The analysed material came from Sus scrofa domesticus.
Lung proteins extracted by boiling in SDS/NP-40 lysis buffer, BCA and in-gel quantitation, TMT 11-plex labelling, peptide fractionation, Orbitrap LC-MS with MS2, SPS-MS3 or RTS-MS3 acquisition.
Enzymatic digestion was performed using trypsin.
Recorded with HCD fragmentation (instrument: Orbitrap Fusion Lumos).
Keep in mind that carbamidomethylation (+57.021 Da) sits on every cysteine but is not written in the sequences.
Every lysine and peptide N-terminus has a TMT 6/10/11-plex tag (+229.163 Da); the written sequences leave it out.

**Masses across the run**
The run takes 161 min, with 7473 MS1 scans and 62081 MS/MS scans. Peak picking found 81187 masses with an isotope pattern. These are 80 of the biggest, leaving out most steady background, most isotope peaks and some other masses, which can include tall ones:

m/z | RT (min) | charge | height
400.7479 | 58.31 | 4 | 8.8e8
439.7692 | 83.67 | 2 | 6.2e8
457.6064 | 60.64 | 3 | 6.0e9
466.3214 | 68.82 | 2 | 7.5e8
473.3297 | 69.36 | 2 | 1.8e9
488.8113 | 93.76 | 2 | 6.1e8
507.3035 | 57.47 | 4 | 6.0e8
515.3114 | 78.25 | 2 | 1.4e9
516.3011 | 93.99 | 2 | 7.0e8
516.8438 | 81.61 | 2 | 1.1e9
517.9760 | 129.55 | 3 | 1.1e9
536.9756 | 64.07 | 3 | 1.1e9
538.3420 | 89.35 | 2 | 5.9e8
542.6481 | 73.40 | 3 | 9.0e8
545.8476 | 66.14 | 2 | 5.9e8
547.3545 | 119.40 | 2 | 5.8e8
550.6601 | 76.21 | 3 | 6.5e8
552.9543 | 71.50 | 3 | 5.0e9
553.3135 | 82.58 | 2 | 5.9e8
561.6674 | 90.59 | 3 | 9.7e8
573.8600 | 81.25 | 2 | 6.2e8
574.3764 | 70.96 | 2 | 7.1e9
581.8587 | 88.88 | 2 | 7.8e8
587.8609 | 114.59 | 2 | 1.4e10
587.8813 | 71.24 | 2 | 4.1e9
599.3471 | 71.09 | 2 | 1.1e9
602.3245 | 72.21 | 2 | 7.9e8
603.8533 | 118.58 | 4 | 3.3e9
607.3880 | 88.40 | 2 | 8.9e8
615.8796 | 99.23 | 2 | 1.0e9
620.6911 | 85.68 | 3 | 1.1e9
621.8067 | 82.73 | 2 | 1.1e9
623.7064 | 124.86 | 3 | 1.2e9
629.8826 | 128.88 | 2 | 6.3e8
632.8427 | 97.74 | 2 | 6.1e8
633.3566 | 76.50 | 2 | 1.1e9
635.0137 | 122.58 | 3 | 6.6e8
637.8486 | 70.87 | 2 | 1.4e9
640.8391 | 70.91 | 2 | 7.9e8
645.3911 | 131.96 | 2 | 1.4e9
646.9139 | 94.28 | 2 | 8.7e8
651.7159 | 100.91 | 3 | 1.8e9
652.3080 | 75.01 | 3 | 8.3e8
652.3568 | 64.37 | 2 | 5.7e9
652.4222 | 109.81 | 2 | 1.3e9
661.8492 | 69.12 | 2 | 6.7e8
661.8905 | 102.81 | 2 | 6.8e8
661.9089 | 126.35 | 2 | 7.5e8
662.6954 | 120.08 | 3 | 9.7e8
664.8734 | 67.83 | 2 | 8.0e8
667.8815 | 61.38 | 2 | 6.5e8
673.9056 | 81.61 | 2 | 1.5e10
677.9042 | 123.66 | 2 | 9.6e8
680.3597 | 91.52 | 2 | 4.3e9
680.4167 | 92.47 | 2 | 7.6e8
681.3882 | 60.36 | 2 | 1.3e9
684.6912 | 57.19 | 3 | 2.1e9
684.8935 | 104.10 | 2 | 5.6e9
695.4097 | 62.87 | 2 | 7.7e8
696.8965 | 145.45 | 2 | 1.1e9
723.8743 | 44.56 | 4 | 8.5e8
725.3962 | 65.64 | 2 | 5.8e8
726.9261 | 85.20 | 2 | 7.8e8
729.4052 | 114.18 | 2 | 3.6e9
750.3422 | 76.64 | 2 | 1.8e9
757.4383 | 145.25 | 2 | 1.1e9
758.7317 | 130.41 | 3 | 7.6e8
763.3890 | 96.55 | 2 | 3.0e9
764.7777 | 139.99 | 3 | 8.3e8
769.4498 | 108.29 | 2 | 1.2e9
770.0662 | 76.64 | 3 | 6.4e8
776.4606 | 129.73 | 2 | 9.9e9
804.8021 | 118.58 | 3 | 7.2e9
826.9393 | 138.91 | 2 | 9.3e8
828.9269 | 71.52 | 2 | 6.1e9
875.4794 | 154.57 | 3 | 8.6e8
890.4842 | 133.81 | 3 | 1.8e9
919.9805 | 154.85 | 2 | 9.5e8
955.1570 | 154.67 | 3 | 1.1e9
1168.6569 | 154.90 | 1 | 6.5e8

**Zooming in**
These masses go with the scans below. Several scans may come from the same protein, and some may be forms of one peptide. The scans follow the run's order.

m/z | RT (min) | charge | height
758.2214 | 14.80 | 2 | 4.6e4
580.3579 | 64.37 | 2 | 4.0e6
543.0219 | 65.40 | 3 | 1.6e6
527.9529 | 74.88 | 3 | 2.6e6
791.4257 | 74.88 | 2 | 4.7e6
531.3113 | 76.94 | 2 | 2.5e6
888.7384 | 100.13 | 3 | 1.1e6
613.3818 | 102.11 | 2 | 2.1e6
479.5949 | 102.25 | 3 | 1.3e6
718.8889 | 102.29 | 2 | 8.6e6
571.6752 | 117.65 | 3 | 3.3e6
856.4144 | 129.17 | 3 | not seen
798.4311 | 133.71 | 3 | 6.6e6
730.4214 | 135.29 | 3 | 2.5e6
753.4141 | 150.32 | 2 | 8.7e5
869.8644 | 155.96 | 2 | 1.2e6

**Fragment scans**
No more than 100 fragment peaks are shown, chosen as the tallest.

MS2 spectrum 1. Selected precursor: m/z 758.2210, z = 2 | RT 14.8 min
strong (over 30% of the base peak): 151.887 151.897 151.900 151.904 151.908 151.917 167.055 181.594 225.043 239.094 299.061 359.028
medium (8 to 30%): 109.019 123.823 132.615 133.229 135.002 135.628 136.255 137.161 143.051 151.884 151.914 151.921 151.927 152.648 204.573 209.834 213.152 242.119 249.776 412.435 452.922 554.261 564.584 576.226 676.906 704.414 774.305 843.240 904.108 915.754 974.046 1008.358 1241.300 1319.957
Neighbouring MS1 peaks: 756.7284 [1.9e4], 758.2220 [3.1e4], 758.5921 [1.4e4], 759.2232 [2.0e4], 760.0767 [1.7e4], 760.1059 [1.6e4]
Proposed peptide: no reliable match

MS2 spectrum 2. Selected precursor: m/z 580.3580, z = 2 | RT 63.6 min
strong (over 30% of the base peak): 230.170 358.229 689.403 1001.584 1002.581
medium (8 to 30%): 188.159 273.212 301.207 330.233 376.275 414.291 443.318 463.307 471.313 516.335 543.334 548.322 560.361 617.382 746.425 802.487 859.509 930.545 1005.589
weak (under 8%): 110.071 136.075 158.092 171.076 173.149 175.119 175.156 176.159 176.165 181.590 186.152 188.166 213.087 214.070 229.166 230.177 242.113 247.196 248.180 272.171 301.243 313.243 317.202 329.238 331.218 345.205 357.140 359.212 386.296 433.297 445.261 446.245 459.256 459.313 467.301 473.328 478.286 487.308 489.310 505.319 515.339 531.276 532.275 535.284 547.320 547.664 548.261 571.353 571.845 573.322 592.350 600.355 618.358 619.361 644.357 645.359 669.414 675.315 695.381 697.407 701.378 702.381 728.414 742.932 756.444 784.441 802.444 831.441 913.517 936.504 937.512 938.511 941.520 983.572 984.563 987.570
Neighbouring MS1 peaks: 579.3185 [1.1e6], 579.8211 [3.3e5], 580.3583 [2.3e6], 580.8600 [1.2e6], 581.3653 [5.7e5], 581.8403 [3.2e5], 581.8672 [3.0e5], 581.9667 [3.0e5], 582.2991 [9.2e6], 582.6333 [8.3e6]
Proposed peptide: GALPSEK - unlikely; or AGLSPEK - unlikely
Peak assignments for the leading candidate: y(1) 376.275, y(2) 505.319, y(3) 592.350, y(4) 689.403, y(4)^2 345.205, y(5) 802.487, b(2) 358.229, b(3) 471.313, b(6) 784.441, y(2)-18 487.308, a(2) 330.233, a(3) 443.318, a(6) 756.444, precursor-18^2 571.353, precursor-17^2 571.845, tag ion 230.170

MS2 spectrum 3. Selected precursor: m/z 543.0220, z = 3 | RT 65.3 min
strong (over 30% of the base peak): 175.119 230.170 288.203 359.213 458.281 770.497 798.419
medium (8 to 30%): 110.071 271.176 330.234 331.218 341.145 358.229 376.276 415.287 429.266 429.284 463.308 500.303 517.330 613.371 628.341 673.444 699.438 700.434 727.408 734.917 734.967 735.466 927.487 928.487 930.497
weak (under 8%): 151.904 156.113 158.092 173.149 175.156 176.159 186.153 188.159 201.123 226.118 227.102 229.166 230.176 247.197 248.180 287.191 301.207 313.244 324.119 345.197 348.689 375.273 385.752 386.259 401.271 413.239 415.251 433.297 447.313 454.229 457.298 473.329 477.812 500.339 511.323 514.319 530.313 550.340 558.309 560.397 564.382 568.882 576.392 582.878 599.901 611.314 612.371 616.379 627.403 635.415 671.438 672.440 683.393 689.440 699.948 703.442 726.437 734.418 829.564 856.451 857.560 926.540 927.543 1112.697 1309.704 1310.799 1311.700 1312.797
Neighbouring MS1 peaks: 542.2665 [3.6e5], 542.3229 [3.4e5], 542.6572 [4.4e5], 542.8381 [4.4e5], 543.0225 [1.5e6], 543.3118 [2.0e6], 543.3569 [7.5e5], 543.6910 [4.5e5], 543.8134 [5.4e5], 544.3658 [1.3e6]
Proposed peptide: QAAKPPISK - confident
From: ATPase family AAA domain-containing protein 2 (ATAD2, A0A8D1HUR2)
Peak assignments: y(1) 376.276, y(2) 463.308, y(3) 576.392, y(4) 673.444, y(5) 770.497, y(5)^2 385.752, y(6)^2 564.382, y(7)^2 599.901, y(8)^2 635.415, b(1) 358.229, b(2) 429.266, b(3) 500.303, b(4) 857.560, b(4)^2 429.284, b(5)^2 477.812, b(7)^2 582.878, b(6)-18^2 517.330, a(1) 330.234, a(2) 401.271, a(4) 829.564, int(AAK) 500.339, tag ion 230.170

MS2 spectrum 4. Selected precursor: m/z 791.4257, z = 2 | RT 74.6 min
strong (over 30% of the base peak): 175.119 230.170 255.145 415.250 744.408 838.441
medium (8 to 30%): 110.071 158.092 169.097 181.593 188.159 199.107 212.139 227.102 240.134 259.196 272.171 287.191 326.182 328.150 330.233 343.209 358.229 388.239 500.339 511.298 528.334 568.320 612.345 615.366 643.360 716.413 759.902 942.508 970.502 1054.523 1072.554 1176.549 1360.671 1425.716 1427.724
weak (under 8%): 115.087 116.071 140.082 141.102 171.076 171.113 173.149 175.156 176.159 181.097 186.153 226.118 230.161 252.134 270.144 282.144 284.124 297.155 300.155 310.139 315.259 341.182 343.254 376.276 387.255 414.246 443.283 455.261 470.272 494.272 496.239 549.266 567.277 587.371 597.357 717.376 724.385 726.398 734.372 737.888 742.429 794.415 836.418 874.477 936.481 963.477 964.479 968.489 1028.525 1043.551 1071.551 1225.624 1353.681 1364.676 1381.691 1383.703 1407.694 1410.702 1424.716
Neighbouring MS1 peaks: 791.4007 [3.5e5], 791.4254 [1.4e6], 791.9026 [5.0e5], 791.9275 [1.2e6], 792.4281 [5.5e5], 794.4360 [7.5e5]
Proposed peptide: GAGLSEPETPAAPR - confident
From: Protein phosphatase 1F (PPM1F, A0A8D1HBJ9)
Peak assignments: y(1) 175.119, y(2) 272.171, y(3) 343.209, y(4) 414.246, y(5) 511.298, y(6) 612.345, y(8) 838.441, y(10) 1054.523, b(1) 287.191, b(2) 358.229, b(3) 415.250, b(4) 528.334, b(5) 615.366, b(6) 744.408, b(8) 970.502, b(9) 1071.551, y(1)-17 158.092, y(2)-17 255.145, y(3)-17 326.182, y(5)-17 494.272, b(5)-18 597.357, b(6)-18 726.398, a(1) 259.196, a(2) 330.233, a(3) 387.255, a(4) 500.339, a(5) 587.371, a(6) 716.413, a(8) 942.508, a(9) 1043.551, int(PA-28) 141.102, int(PA) 169.097, int(GL) 171.113, int(TP-18) 181.097, int(TP) 199.107, int(EP) 227.102, int(PAA) 240.134, int(TPA-18) 252.134, int(TPA) 270.144, int(PET-18) 310.139, int(PET) 328.150, int(TPAA) 341.182, int(PETPA) 496.239, int(PETPAA) 567.277, tag ion 230.170

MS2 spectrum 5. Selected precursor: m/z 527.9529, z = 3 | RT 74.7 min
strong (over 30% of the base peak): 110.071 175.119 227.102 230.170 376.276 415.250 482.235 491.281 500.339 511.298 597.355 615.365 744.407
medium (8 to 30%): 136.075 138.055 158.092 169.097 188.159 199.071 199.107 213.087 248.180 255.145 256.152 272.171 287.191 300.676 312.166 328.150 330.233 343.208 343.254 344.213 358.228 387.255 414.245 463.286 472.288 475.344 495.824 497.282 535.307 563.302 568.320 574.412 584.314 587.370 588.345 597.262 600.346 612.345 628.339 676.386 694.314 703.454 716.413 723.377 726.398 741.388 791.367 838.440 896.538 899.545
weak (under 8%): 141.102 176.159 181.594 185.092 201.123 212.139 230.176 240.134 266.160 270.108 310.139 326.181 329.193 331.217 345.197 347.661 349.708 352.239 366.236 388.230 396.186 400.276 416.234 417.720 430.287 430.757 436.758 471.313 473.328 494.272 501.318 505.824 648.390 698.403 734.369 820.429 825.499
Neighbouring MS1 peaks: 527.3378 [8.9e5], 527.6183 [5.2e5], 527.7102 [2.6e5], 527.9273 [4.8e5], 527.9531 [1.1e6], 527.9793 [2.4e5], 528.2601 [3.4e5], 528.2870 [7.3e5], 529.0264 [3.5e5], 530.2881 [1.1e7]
The same neutral mass as scan 4, at another charge and at about the same time. Shared peaks include scan 4's b(6), y(1), y(2), y(3), y(4), y(5), y(6) and y(8).
Proposed peptide: GAGLSEPETPAAPR - confident
From: Protein phosphatase 1F (PPM1F, A0A8D1HBJ9)
Peak assignments: y(1) 175.119, y(2) 272.171, y(3) 343.208, y(4) 414.245, y(5) 511.298, y(5)^2 256.152, y(6) 612.345, y(7) 741.388, y(8) 838.440, b(1) 287.191, b(2) 358.228, b(3) 415.250, b(5) 615.365, b(6) 744.407, y(1)-17 158.092, y(2)-17 255.145, y(3)-17 326.181, y(5)-17 494.272, y(7)-18 723.377, y(8)-18 820.429, b(5)-18 597.355, b(6)-18 726.398, a(2) 330.233, a(3) 387.255, a(5) 587.370, a(6) 716.413, int(PAA) 240.134, int(PET-18) 310.139, int(PET) 328.150, tag ion 230.170

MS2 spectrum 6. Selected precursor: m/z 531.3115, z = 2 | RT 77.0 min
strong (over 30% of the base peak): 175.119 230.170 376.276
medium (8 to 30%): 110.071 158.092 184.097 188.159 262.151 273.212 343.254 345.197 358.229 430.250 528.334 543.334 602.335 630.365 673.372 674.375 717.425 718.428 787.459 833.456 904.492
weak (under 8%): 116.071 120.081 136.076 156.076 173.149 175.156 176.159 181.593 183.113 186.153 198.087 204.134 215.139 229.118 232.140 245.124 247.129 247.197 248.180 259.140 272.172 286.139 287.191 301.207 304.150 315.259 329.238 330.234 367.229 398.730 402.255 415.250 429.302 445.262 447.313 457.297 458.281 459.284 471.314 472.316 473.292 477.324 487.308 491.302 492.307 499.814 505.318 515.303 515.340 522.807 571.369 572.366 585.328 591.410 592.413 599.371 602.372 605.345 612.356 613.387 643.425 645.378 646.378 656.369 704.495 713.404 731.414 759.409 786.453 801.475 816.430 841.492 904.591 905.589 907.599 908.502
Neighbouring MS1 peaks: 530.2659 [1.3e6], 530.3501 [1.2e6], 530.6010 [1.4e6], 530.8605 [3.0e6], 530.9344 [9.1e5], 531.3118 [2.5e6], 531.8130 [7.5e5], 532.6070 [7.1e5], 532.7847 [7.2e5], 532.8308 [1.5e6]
Proposed peptide: DIGSALTR - probable
From: MTSS I-BAR domain containing 2 (MTSS2, A0A8D1NVN5)
Peak assignments: y(1) 175.119, y(7) 717.425, b(1) 345.197, b(2) 458.281, b(3) 515.303, b(4) 602.335, b(5) 673.372, b(6) 786.453, y(1)-17 158.092, y(2)-17 259.140, a(3) 487.308, a(5) 645.378, tag ion 230.170

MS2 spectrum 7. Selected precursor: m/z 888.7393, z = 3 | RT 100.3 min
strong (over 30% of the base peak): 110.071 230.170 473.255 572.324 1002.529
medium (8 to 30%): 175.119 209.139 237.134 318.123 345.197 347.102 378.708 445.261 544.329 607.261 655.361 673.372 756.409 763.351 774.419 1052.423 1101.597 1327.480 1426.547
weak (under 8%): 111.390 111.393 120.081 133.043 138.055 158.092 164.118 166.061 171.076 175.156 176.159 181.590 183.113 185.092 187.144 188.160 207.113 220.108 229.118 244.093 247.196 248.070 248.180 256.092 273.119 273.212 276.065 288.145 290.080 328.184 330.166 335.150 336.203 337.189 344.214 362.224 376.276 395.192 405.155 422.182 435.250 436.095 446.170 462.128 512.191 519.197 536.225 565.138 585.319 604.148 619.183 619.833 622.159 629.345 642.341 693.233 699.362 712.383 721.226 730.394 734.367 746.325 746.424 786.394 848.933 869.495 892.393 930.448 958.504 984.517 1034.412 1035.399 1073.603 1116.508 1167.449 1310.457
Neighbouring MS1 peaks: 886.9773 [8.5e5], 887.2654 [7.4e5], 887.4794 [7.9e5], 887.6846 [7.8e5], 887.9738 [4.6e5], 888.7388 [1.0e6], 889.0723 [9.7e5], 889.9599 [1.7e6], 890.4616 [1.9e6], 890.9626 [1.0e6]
Proposed peptide: DQVTTLDVHVCDCEGVANSCR - confident
From: Cadherin-1 (CDH1, A0A8D0IE33)
Peak assignments: y(1) 175.119, y(2) 335.150, y(3) 422.182, y(4) 536.225, y(5) 607.261, y(7) 763.351, y(8) 892.393, y(9) 1052.423, y(10) 1167.449, y(11) 1327.480, y(12) 1426.547, b(1) 345.197, b(2) 473.255, b(3) 572.324, b(4) 673.372, b(5) 774.419, b(7) 1002.529, b(8) 1101.597, b(9)^2 619.833, y(1)-17 158.092, y(2)-17 318.123, y(3)-17 405.155, y(4)-17 519.197, y(7)-17 746.325, y(9)-18 1034.412, y(9)-17 1035.399, y(11)-17 1310.457, b(4)-18 655.361, b(5)-18 756.409, b(6)-18 869.495, b(7)-18 984.517, a(2) 445.261, a(3) 544.329, a(5) 746.424, a(8) 1073.603, int(VH-28) 209.139, int(LD) 229.118, int(VH) 237.134, int(SC) 248.070, int(ANS) 273.119, int(CD) 276.065, int(CE) 290.080, int(LDV) 328.184, int(TLD) 330.166, int(VHV) 336.203, int(CEG) 347.102, int(CDC) 436.095, int(CEGV) 446.170, int(DCEG) 462.128, int(HVCD) 512.191, int(CDCE) 565.138, immonium H 110.071, immonium C(cam) 133.043, tag ion 230.170

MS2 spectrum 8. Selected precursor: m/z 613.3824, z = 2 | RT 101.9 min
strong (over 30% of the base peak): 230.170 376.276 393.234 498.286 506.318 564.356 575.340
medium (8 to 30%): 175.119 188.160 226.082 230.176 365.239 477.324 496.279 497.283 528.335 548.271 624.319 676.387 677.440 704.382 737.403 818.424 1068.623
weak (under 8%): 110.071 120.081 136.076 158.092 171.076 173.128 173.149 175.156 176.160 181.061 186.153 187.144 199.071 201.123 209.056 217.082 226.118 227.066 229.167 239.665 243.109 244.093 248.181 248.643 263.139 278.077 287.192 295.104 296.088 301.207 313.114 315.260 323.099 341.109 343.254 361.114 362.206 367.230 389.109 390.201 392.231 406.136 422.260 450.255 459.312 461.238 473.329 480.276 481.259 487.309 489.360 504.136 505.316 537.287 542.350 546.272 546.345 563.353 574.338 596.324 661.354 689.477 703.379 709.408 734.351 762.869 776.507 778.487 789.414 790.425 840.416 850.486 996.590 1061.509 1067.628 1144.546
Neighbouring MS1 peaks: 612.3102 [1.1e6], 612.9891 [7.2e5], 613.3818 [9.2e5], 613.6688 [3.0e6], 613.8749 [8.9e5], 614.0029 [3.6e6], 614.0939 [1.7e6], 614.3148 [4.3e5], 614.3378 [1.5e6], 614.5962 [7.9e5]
Proposed peptide: GYSSLLK - probable
From: Probable ATP-dependent RNA helicase DDX5 (DDX5, A0A8D0S776)
Peak assignments: y(1) 376.276, y(2) 489.360, y(4) 689.477, y(5) 776.507, b(1) 287.192, b(2) 450.255, b(3) 537.287, b(4) 624.319, b(5) 737.403, b(6) 850.486, a(2) 422.260, a(4) 596.324, a(5) 709.408, immonium Y 136.076, tag ion 230.170

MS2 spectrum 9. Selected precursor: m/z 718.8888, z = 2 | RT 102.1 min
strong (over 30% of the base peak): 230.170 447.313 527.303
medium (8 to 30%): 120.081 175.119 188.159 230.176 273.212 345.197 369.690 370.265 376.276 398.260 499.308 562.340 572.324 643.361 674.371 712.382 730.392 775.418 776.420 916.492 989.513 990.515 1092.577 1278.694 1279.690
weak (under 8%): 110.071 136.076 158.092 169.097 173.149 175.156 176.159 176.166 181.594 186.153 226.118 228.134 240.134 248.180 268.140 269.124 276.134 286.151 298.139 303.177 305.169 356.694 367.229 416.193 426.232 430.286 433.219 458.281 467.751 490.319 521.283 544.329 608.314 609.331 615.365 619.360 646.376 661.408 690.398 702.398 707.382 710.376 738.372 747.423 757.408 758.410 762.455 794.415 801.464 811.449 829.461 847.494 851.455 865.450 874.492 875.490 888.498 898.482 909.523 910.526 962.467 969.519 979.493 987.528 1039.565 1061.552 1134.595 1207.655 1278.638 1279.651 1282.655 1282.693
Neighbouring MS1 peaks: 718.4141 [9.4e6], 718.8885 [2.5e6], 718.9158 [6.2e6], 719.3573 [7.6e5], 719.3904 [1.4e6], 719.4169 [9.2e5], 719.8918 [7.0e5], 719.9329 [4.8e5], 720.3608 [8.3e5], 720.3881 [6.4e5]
Proposed peptide: DLNASVSAFQR - confident
From: V-type proton ATPase subunit a (A0A8D1P889)
Peak assignments: y(1) 175.119, y(2) 303.177, y(4) 521.283, y(5) 608.314, y(6) 707.382, y(7) 794.415, y(8) 865.450, y(9) 979.493, y(10) 1092.577, b(1) 345.197, b(2) 458.281, b(3) 572.324, b(4) 643.361, b(5) 730.392, b(6) 829.461, b(7) 916.492, b(8) 987.528, b(9) 1134.595, y(1)-17 158.092, y(2)-17 286.151, y(3)-17 433.219, y(9)-17 962.467, b(5)-18 712.382, b(6)-18 811.449, b(7)-18 898.482, b(8)-18 969.519, a(2) 430.286, a(3) 544.329, a(4) 615.365, a(5) 702.398, a(6) 801.464, a(7) 888.498, precursor-17^2 710.376, immonium F 120.081, tag ion 230.170

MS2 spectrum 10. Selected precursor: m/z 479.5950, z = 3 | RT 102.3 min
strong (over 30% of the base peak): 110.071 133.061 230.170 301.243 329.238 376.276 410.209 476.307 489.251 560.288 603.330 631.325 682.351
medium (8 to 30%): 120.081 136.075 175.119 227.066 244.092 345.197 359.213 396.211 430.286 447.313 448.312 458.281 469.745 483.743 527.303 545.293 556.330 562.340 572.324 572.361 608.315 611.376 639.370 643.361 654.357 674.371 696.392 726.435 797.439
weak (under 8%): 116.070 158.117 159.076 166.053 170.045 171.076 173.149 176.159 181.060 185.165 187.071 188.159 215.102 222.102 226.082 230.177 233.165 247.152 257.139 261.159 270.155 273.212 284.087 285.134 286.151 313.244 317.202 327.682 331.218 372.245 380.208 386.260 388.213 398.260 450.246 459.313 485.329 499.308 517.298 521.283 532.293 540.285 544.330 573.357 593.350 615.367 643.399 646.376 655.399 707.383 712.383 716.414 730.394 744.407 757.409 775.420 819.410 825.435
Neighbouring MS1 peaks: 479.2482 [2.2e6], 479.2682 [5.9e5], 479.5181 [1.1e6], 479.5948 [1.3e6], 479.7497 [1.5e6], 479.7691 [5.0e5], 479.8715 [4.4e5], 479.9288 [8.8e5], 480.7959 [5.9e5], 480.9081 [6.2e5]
Same neutral mass as scan 9, in a different charge state and at about the same time. Shared peaks include scan 9's b(2), b(3), b(4), b(5), y(1), y(4), y(5) and y(6).
Proposed peptide: DLNASVSAFQR - probable
From: V-type proton ATPase subunit a (A0A8D1P889)
Peak assignments: y(1) 175.119, y(3) 450.246, y(4) 521.283, y(5) 608.315, y(6) 707.383, b(1) 345.197, b(2) 458.281, b(3) 572.324, b(4) 643.361, b(5) 730.394, y(2)-17 286.151, b(5)-18 712.383, a(1) 317.202, a(2) 430.286, a(3) 544.330, a(4) 615.367, immonium F 120.081, tag ion 230.170

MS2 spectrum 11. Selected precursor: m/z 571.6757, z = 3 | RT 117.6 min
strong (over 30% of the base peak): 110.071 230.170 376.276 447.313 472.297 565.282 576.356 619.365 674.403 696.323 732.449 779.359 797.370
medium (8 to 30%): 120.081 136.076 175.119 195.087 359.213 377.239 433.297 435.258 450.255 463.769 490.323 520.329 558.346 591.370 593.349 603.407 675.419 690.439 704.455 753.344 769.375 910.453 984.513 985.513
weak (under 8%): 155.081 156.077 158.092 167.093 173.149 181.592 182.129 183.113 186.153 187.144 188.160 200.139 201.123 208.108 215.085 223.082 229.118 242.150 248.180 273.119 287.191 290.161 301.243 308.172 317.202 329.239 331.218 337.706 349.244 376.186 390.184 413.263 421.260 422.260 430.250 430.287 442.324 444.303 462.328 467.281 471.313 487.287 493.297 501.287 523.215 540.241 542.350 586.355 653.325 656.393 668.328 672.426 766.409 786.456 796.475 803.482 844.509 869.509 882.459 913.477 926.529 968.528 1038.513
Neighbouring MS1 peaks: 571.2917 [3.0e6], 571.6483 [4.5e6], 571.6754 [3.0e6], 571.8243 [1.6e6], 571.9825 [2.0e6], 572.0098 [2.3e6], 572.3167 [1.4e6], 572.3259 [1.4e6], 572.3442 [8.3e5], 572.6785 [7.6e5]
Proposed peptide: ELFIHGLPGSGK - confident
From: Schlafen family member 11 (SLFN11, A0A4X1T9B9)
Peak assignments: y(1) 376.276, y(2) 433.297, y(3) 520.329, y(5) 674.403, y(5)^2 337.706, y(7) 844.509, b(1) 359.213, b(2) 472.297, b(3) 619.365, b(4) 732.449, b(5) 869.509, b(5)^2 435.258, b(6) 926.529, b(6)^2 463.769, y(5)-18 656.393, a(1) 331.218, a(2) 444.303, a(3) 591.370, a(4) 704.455, int(IHG) 308.172, immonium H 110.071, immonium F 120.081, tag ion 230.170
Further peaks fit a co-eluting peptide: GYDMTLQVEAK, charge 3, m/z 571.65; its peaks: y(2) 447.313, b(2) 450.255, b(3) 565.282, y(3) 576.356, b(4) 696.323, b(5) 797.370, y(5) 803.482, b(6) 910.453, b(7) 1038.513

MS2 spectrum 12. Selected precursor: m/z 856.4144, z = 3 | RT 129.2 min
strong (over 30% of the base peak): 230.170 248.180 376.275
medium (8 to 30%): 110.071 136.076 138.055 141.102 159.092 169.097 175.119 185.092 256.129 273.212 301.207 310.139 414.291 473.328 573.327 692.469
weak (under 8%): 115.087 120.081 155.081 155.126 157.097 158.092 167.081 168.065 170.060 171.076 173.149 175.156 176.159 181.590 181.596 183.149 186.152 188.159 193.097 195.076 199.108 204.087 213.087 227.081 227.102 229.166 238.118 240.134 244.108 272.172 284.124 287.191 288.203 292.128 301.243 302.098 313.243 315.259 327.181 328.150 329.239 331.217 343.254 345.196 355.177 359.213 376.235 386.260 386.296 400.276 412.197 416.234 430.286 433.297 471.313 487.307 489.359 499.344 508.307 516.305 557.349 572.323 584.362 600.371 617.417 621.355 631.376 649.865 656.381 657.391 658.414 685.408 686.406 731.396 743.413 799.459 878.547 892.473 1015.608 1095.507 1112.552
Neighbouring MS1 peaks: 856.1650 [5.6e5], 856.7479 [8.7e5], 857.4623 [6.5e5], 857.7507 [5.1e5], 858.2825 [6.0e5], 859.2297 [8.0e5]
Proposed peptide: no peptide assigned

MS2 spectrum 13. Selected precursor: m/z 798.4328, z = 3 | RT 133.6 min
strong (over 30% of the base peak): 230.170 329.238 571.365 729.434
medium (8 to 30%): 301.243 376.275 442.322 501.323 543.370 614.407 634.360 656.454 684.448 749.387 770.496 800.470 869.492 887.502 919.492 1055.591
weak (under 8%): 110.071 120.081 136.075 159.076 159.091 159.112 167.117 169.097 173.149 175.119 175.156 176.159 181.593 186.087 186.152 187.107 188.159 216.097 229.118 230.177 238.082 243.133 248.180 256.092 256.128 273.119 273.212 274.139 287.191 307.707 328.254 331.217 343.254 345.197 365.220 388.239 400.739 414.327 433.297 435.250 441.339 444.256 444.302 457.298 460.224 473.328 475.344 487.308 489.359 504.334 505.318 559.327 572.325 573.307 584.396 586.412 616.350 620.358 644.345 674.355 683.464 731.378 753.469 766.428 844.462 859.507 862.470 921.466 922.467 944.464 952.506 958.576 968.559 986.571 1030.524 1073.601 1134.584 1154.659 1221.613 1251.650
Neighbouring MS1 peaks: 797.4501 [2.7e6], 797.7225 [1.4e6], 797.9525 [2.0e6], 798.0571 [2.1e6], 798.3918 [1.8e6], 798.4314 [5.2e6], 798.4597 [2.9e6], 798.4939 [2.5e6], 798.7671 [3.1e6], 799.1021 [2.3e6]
Proposed peptide: TGLLDASVSVSSQGLDEEK - confident
From: V-type proton ATPase subunit a (A0A8D1P889)
Peak assignments: y(1) 376.275, y(2) 505.318, y(3) 634.360, y(4) 749.387, y(5) 862.470, y(6) 919.492, y(8) 1134.584, y(9) 1221.613, b(1) 331.217, b(2) 388.239, b(3) 501.323, b(4) 614.407, b(5) 729.434, b(6) 800.470, b(7) 887.502, b(8) 986.571, b(9) 1073.601, y(2)-18 487.308, y(3)-18 616.350, y(4)-18 731.378, y(5)-18 844.462, y(7)-17 1030.524, b(7)-18 869.492, b(8)-18 968.559, b(9)-18 1055.591, b(10)-18 1154.659, a(3) 473.328, a(4) 586.412, a(7) 859.507, a(8) 958.576, int(SVS-18) 256.128, int(SQG) 273.119, int(SVS) 274.139, tag ion 230.170

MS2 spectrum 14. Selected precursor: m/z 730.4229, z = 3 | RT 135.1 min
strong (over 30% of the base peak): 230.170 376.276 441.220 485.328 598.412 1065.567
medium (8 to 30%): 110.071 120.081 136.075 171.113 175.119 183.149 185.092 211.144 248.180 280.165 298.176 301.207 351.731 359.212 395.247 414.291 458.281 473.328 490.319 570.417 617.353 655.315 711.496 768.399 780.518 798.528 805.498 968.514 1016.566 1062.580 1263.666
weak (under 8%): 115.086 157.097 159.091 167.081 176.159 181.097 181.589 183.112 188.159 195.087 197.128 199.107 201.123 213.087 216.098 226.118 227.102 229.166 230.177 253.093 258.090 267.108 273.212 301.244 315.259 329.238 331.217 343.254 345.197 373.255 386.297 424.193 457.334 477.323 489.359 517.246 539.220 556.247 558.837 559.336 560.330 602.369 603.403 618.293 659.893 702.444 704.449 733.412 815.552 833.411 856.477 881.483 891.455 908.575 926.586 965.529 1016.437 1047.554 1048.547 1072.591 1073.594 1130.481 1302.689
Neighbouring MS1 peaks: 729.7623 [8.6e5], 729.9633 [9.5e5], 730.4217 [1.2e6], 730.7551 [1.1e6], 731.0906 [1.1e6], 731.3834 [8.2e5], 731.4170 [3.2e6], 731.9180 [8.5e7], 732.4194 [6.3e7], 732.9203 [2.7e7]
Proposed peptide: ALAILSQPTPSLIVDHER - confident
From: ATPase family AAA domain-containing protein 2 (ATAD2, A0A8D1HUR2)
Peak assignments: y(1) 175.119, y(3) 441.220, y(4) 556.247, y(5) 655.315, y(6) 768.399, y(7) 881.483, y(8) 968.514, y(9) 1065.567, y(11) 1263.666, b(1) 301.207, b(2) 414.291, b(3) 485.328, b(4) 598.412, b(5) 711.496, b(6) 798.528, b(7) 926.586, y(3)-17 424.193, y(4)-17 539.220, y(9)-18 1047.554, y(9)-17 1048.547, b(6)-18 780.518, b(7)-18 908.575, a(1) 273.212, a(2) 386.297, a(3) 457.334, a(4) 570.417, int(PS-28) 157.097, int(PS-18) 167.081, int(PT-28) 171.113, int(PT-18) 181.097, int(LS-18) 183.112, int(PS) 185.092, int(PT) 199.107, int(LS) 201.123, int(SQ) 216.098, int(QP) 226.118, int(DH) 253.093, int(HE) 267.108, int(PSL-18) 280.165, int(PSL) 298.176, immonium H 110.071, tag ion 230.170

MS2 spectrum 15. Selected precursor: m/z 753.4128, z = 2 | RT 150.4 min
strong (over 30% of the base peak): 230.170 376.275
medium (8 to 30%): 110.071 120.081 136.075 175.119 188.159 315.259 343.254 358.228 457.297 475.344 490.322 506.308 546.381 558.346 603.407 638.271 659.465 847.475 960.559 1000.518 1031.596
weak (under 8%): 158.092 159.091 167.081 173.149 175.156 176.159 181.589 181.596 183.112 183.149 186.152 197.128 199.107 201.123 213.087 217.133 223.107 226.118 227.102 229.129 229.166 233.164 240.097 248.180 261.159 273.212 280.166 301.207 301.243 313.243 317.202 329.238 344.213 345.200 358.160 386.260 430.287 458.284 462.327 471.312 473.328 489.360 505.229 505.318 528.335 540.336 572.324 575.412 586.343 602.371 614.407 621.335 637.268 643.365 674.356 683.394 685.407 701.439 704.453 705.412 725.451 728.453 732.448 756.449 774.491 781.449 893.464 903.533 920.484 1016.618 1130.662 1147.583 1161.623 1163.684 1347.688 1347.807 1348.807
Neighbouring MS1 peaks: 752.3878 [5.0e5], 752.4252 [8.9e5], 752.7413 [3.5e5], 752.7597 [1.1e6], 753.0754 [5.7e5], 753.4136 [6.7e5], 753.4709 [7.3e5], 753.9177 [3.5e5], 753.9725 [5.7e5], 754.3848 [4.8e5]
Proposed peptide: DLQGLEDFIAR - confident
From: Cytochrome P450 (CYP2A19, A0A4X1SPA4)
Peak assignments: y(1) 175.119, y(4) 506.308, y(5) 621.335, y(8) 920.484, y(10) 1161.623, b(1) 345.200, b(2) 458.284, b(3) 586.343, b(4) 643.365, b(5) 756.449, b(7) 1000.518, b(8) 1147.583, y(1)-17 158.092, y(2)-17 229.129, a(1) 317.202, a(2) 430.287, a(3) 558.346, a(5) 728.453, immonium F 120.081, tag ion 230.170

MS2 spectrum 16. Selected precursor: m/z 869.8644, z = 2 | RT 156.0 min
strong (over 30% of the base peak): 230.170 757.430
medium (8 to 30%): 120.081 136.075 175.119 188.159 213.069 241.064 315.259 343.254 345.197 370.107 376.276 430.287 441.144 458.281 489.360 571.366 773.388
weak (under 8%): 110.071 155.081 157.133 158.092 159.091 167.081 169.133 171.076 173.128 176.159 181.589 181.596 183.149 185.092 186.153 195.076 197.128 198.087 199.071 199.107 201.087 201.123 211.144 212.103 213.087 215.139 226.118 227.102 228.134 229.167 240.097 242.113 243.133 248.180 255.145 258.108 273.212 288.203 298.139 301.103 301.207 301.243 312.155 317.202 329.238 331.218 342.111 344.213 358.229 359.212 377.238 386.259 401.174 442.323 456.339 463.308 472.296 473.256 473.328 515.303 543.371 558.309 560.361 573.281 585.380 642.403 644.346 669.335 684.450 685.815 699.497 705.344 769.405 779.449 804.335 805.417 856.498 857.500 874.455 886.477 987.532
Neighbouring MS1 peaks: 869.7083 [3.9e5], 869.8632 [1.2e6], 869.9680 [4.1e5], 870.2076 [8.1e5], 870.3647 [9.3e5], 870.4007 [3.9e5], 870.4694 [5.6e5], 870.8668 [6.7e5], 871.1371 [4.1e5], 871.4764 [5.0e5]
Proposed peptide: no reliable match

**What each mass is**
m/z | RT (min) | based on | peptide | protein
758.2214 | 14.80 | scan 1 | not assigned | -
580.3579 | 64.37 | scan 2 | GALPSEK (only a guess) | -
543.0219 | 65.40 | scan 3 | QAAKPPISK | ATAD2
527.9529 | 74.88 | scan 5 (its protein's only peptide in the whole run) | GAGLSEPETPAAPR | PPM1F (rests on one peptide)
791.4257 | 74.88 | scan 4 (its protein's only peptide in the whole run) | GAGLSEPETPAAPR | PPM1F (rests on one peptide)
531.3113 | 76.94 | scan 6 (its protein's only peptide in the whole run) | DIGSALTR | MTSS2 (rests on one peptide)
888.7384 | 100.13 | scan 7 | DQVTTLDVHVCDCEGVANSCR | CDH1
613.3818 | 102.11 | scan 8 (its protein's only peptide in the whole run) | GYSSLLK | DDX5 (rests on one peptide)
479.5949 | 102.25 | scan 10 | DLNASVSAFQR | V-type proton ATPase subunit a (A0A8D1P889)
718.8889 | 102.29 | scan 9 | DLNASVSAFQR | V-type proton ATPase subunit a (A0A8D1P889)
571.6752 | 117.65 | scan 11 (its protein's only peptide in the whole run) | ELFIHGLPGSGK | SLFN11 (rests on one peptide)
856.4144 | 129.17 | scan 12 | not assigned | -
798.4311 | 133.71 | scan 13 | TGLLDASVSVSSQGLDEEK | V-type proton ATPase subunit a (A0A8D1P889)
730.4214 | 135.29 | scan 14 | ALAILSQPTPSLIVDHER | ATAD2
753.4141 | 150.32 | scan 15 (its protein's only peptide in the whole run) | DLQGLEDFIAR | CYP2A19 (rests on one peptide)
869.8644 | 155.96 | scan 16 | not assigned | -

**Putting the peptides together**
- Scans 3 and 14: 2 peptides of ATPase family AAA domain-containing protein 2 (ATAD2, A0A8D1HUR2). These scans cover residues 932-940 and 1308-1325 of its 1384 residues.
- Scans 9, 10 and 13: 2 peptides of V-type proton ATPase subunit a (A0A8D1P889). These scans cover residues 39-49 and 782-800 of its 938 residues.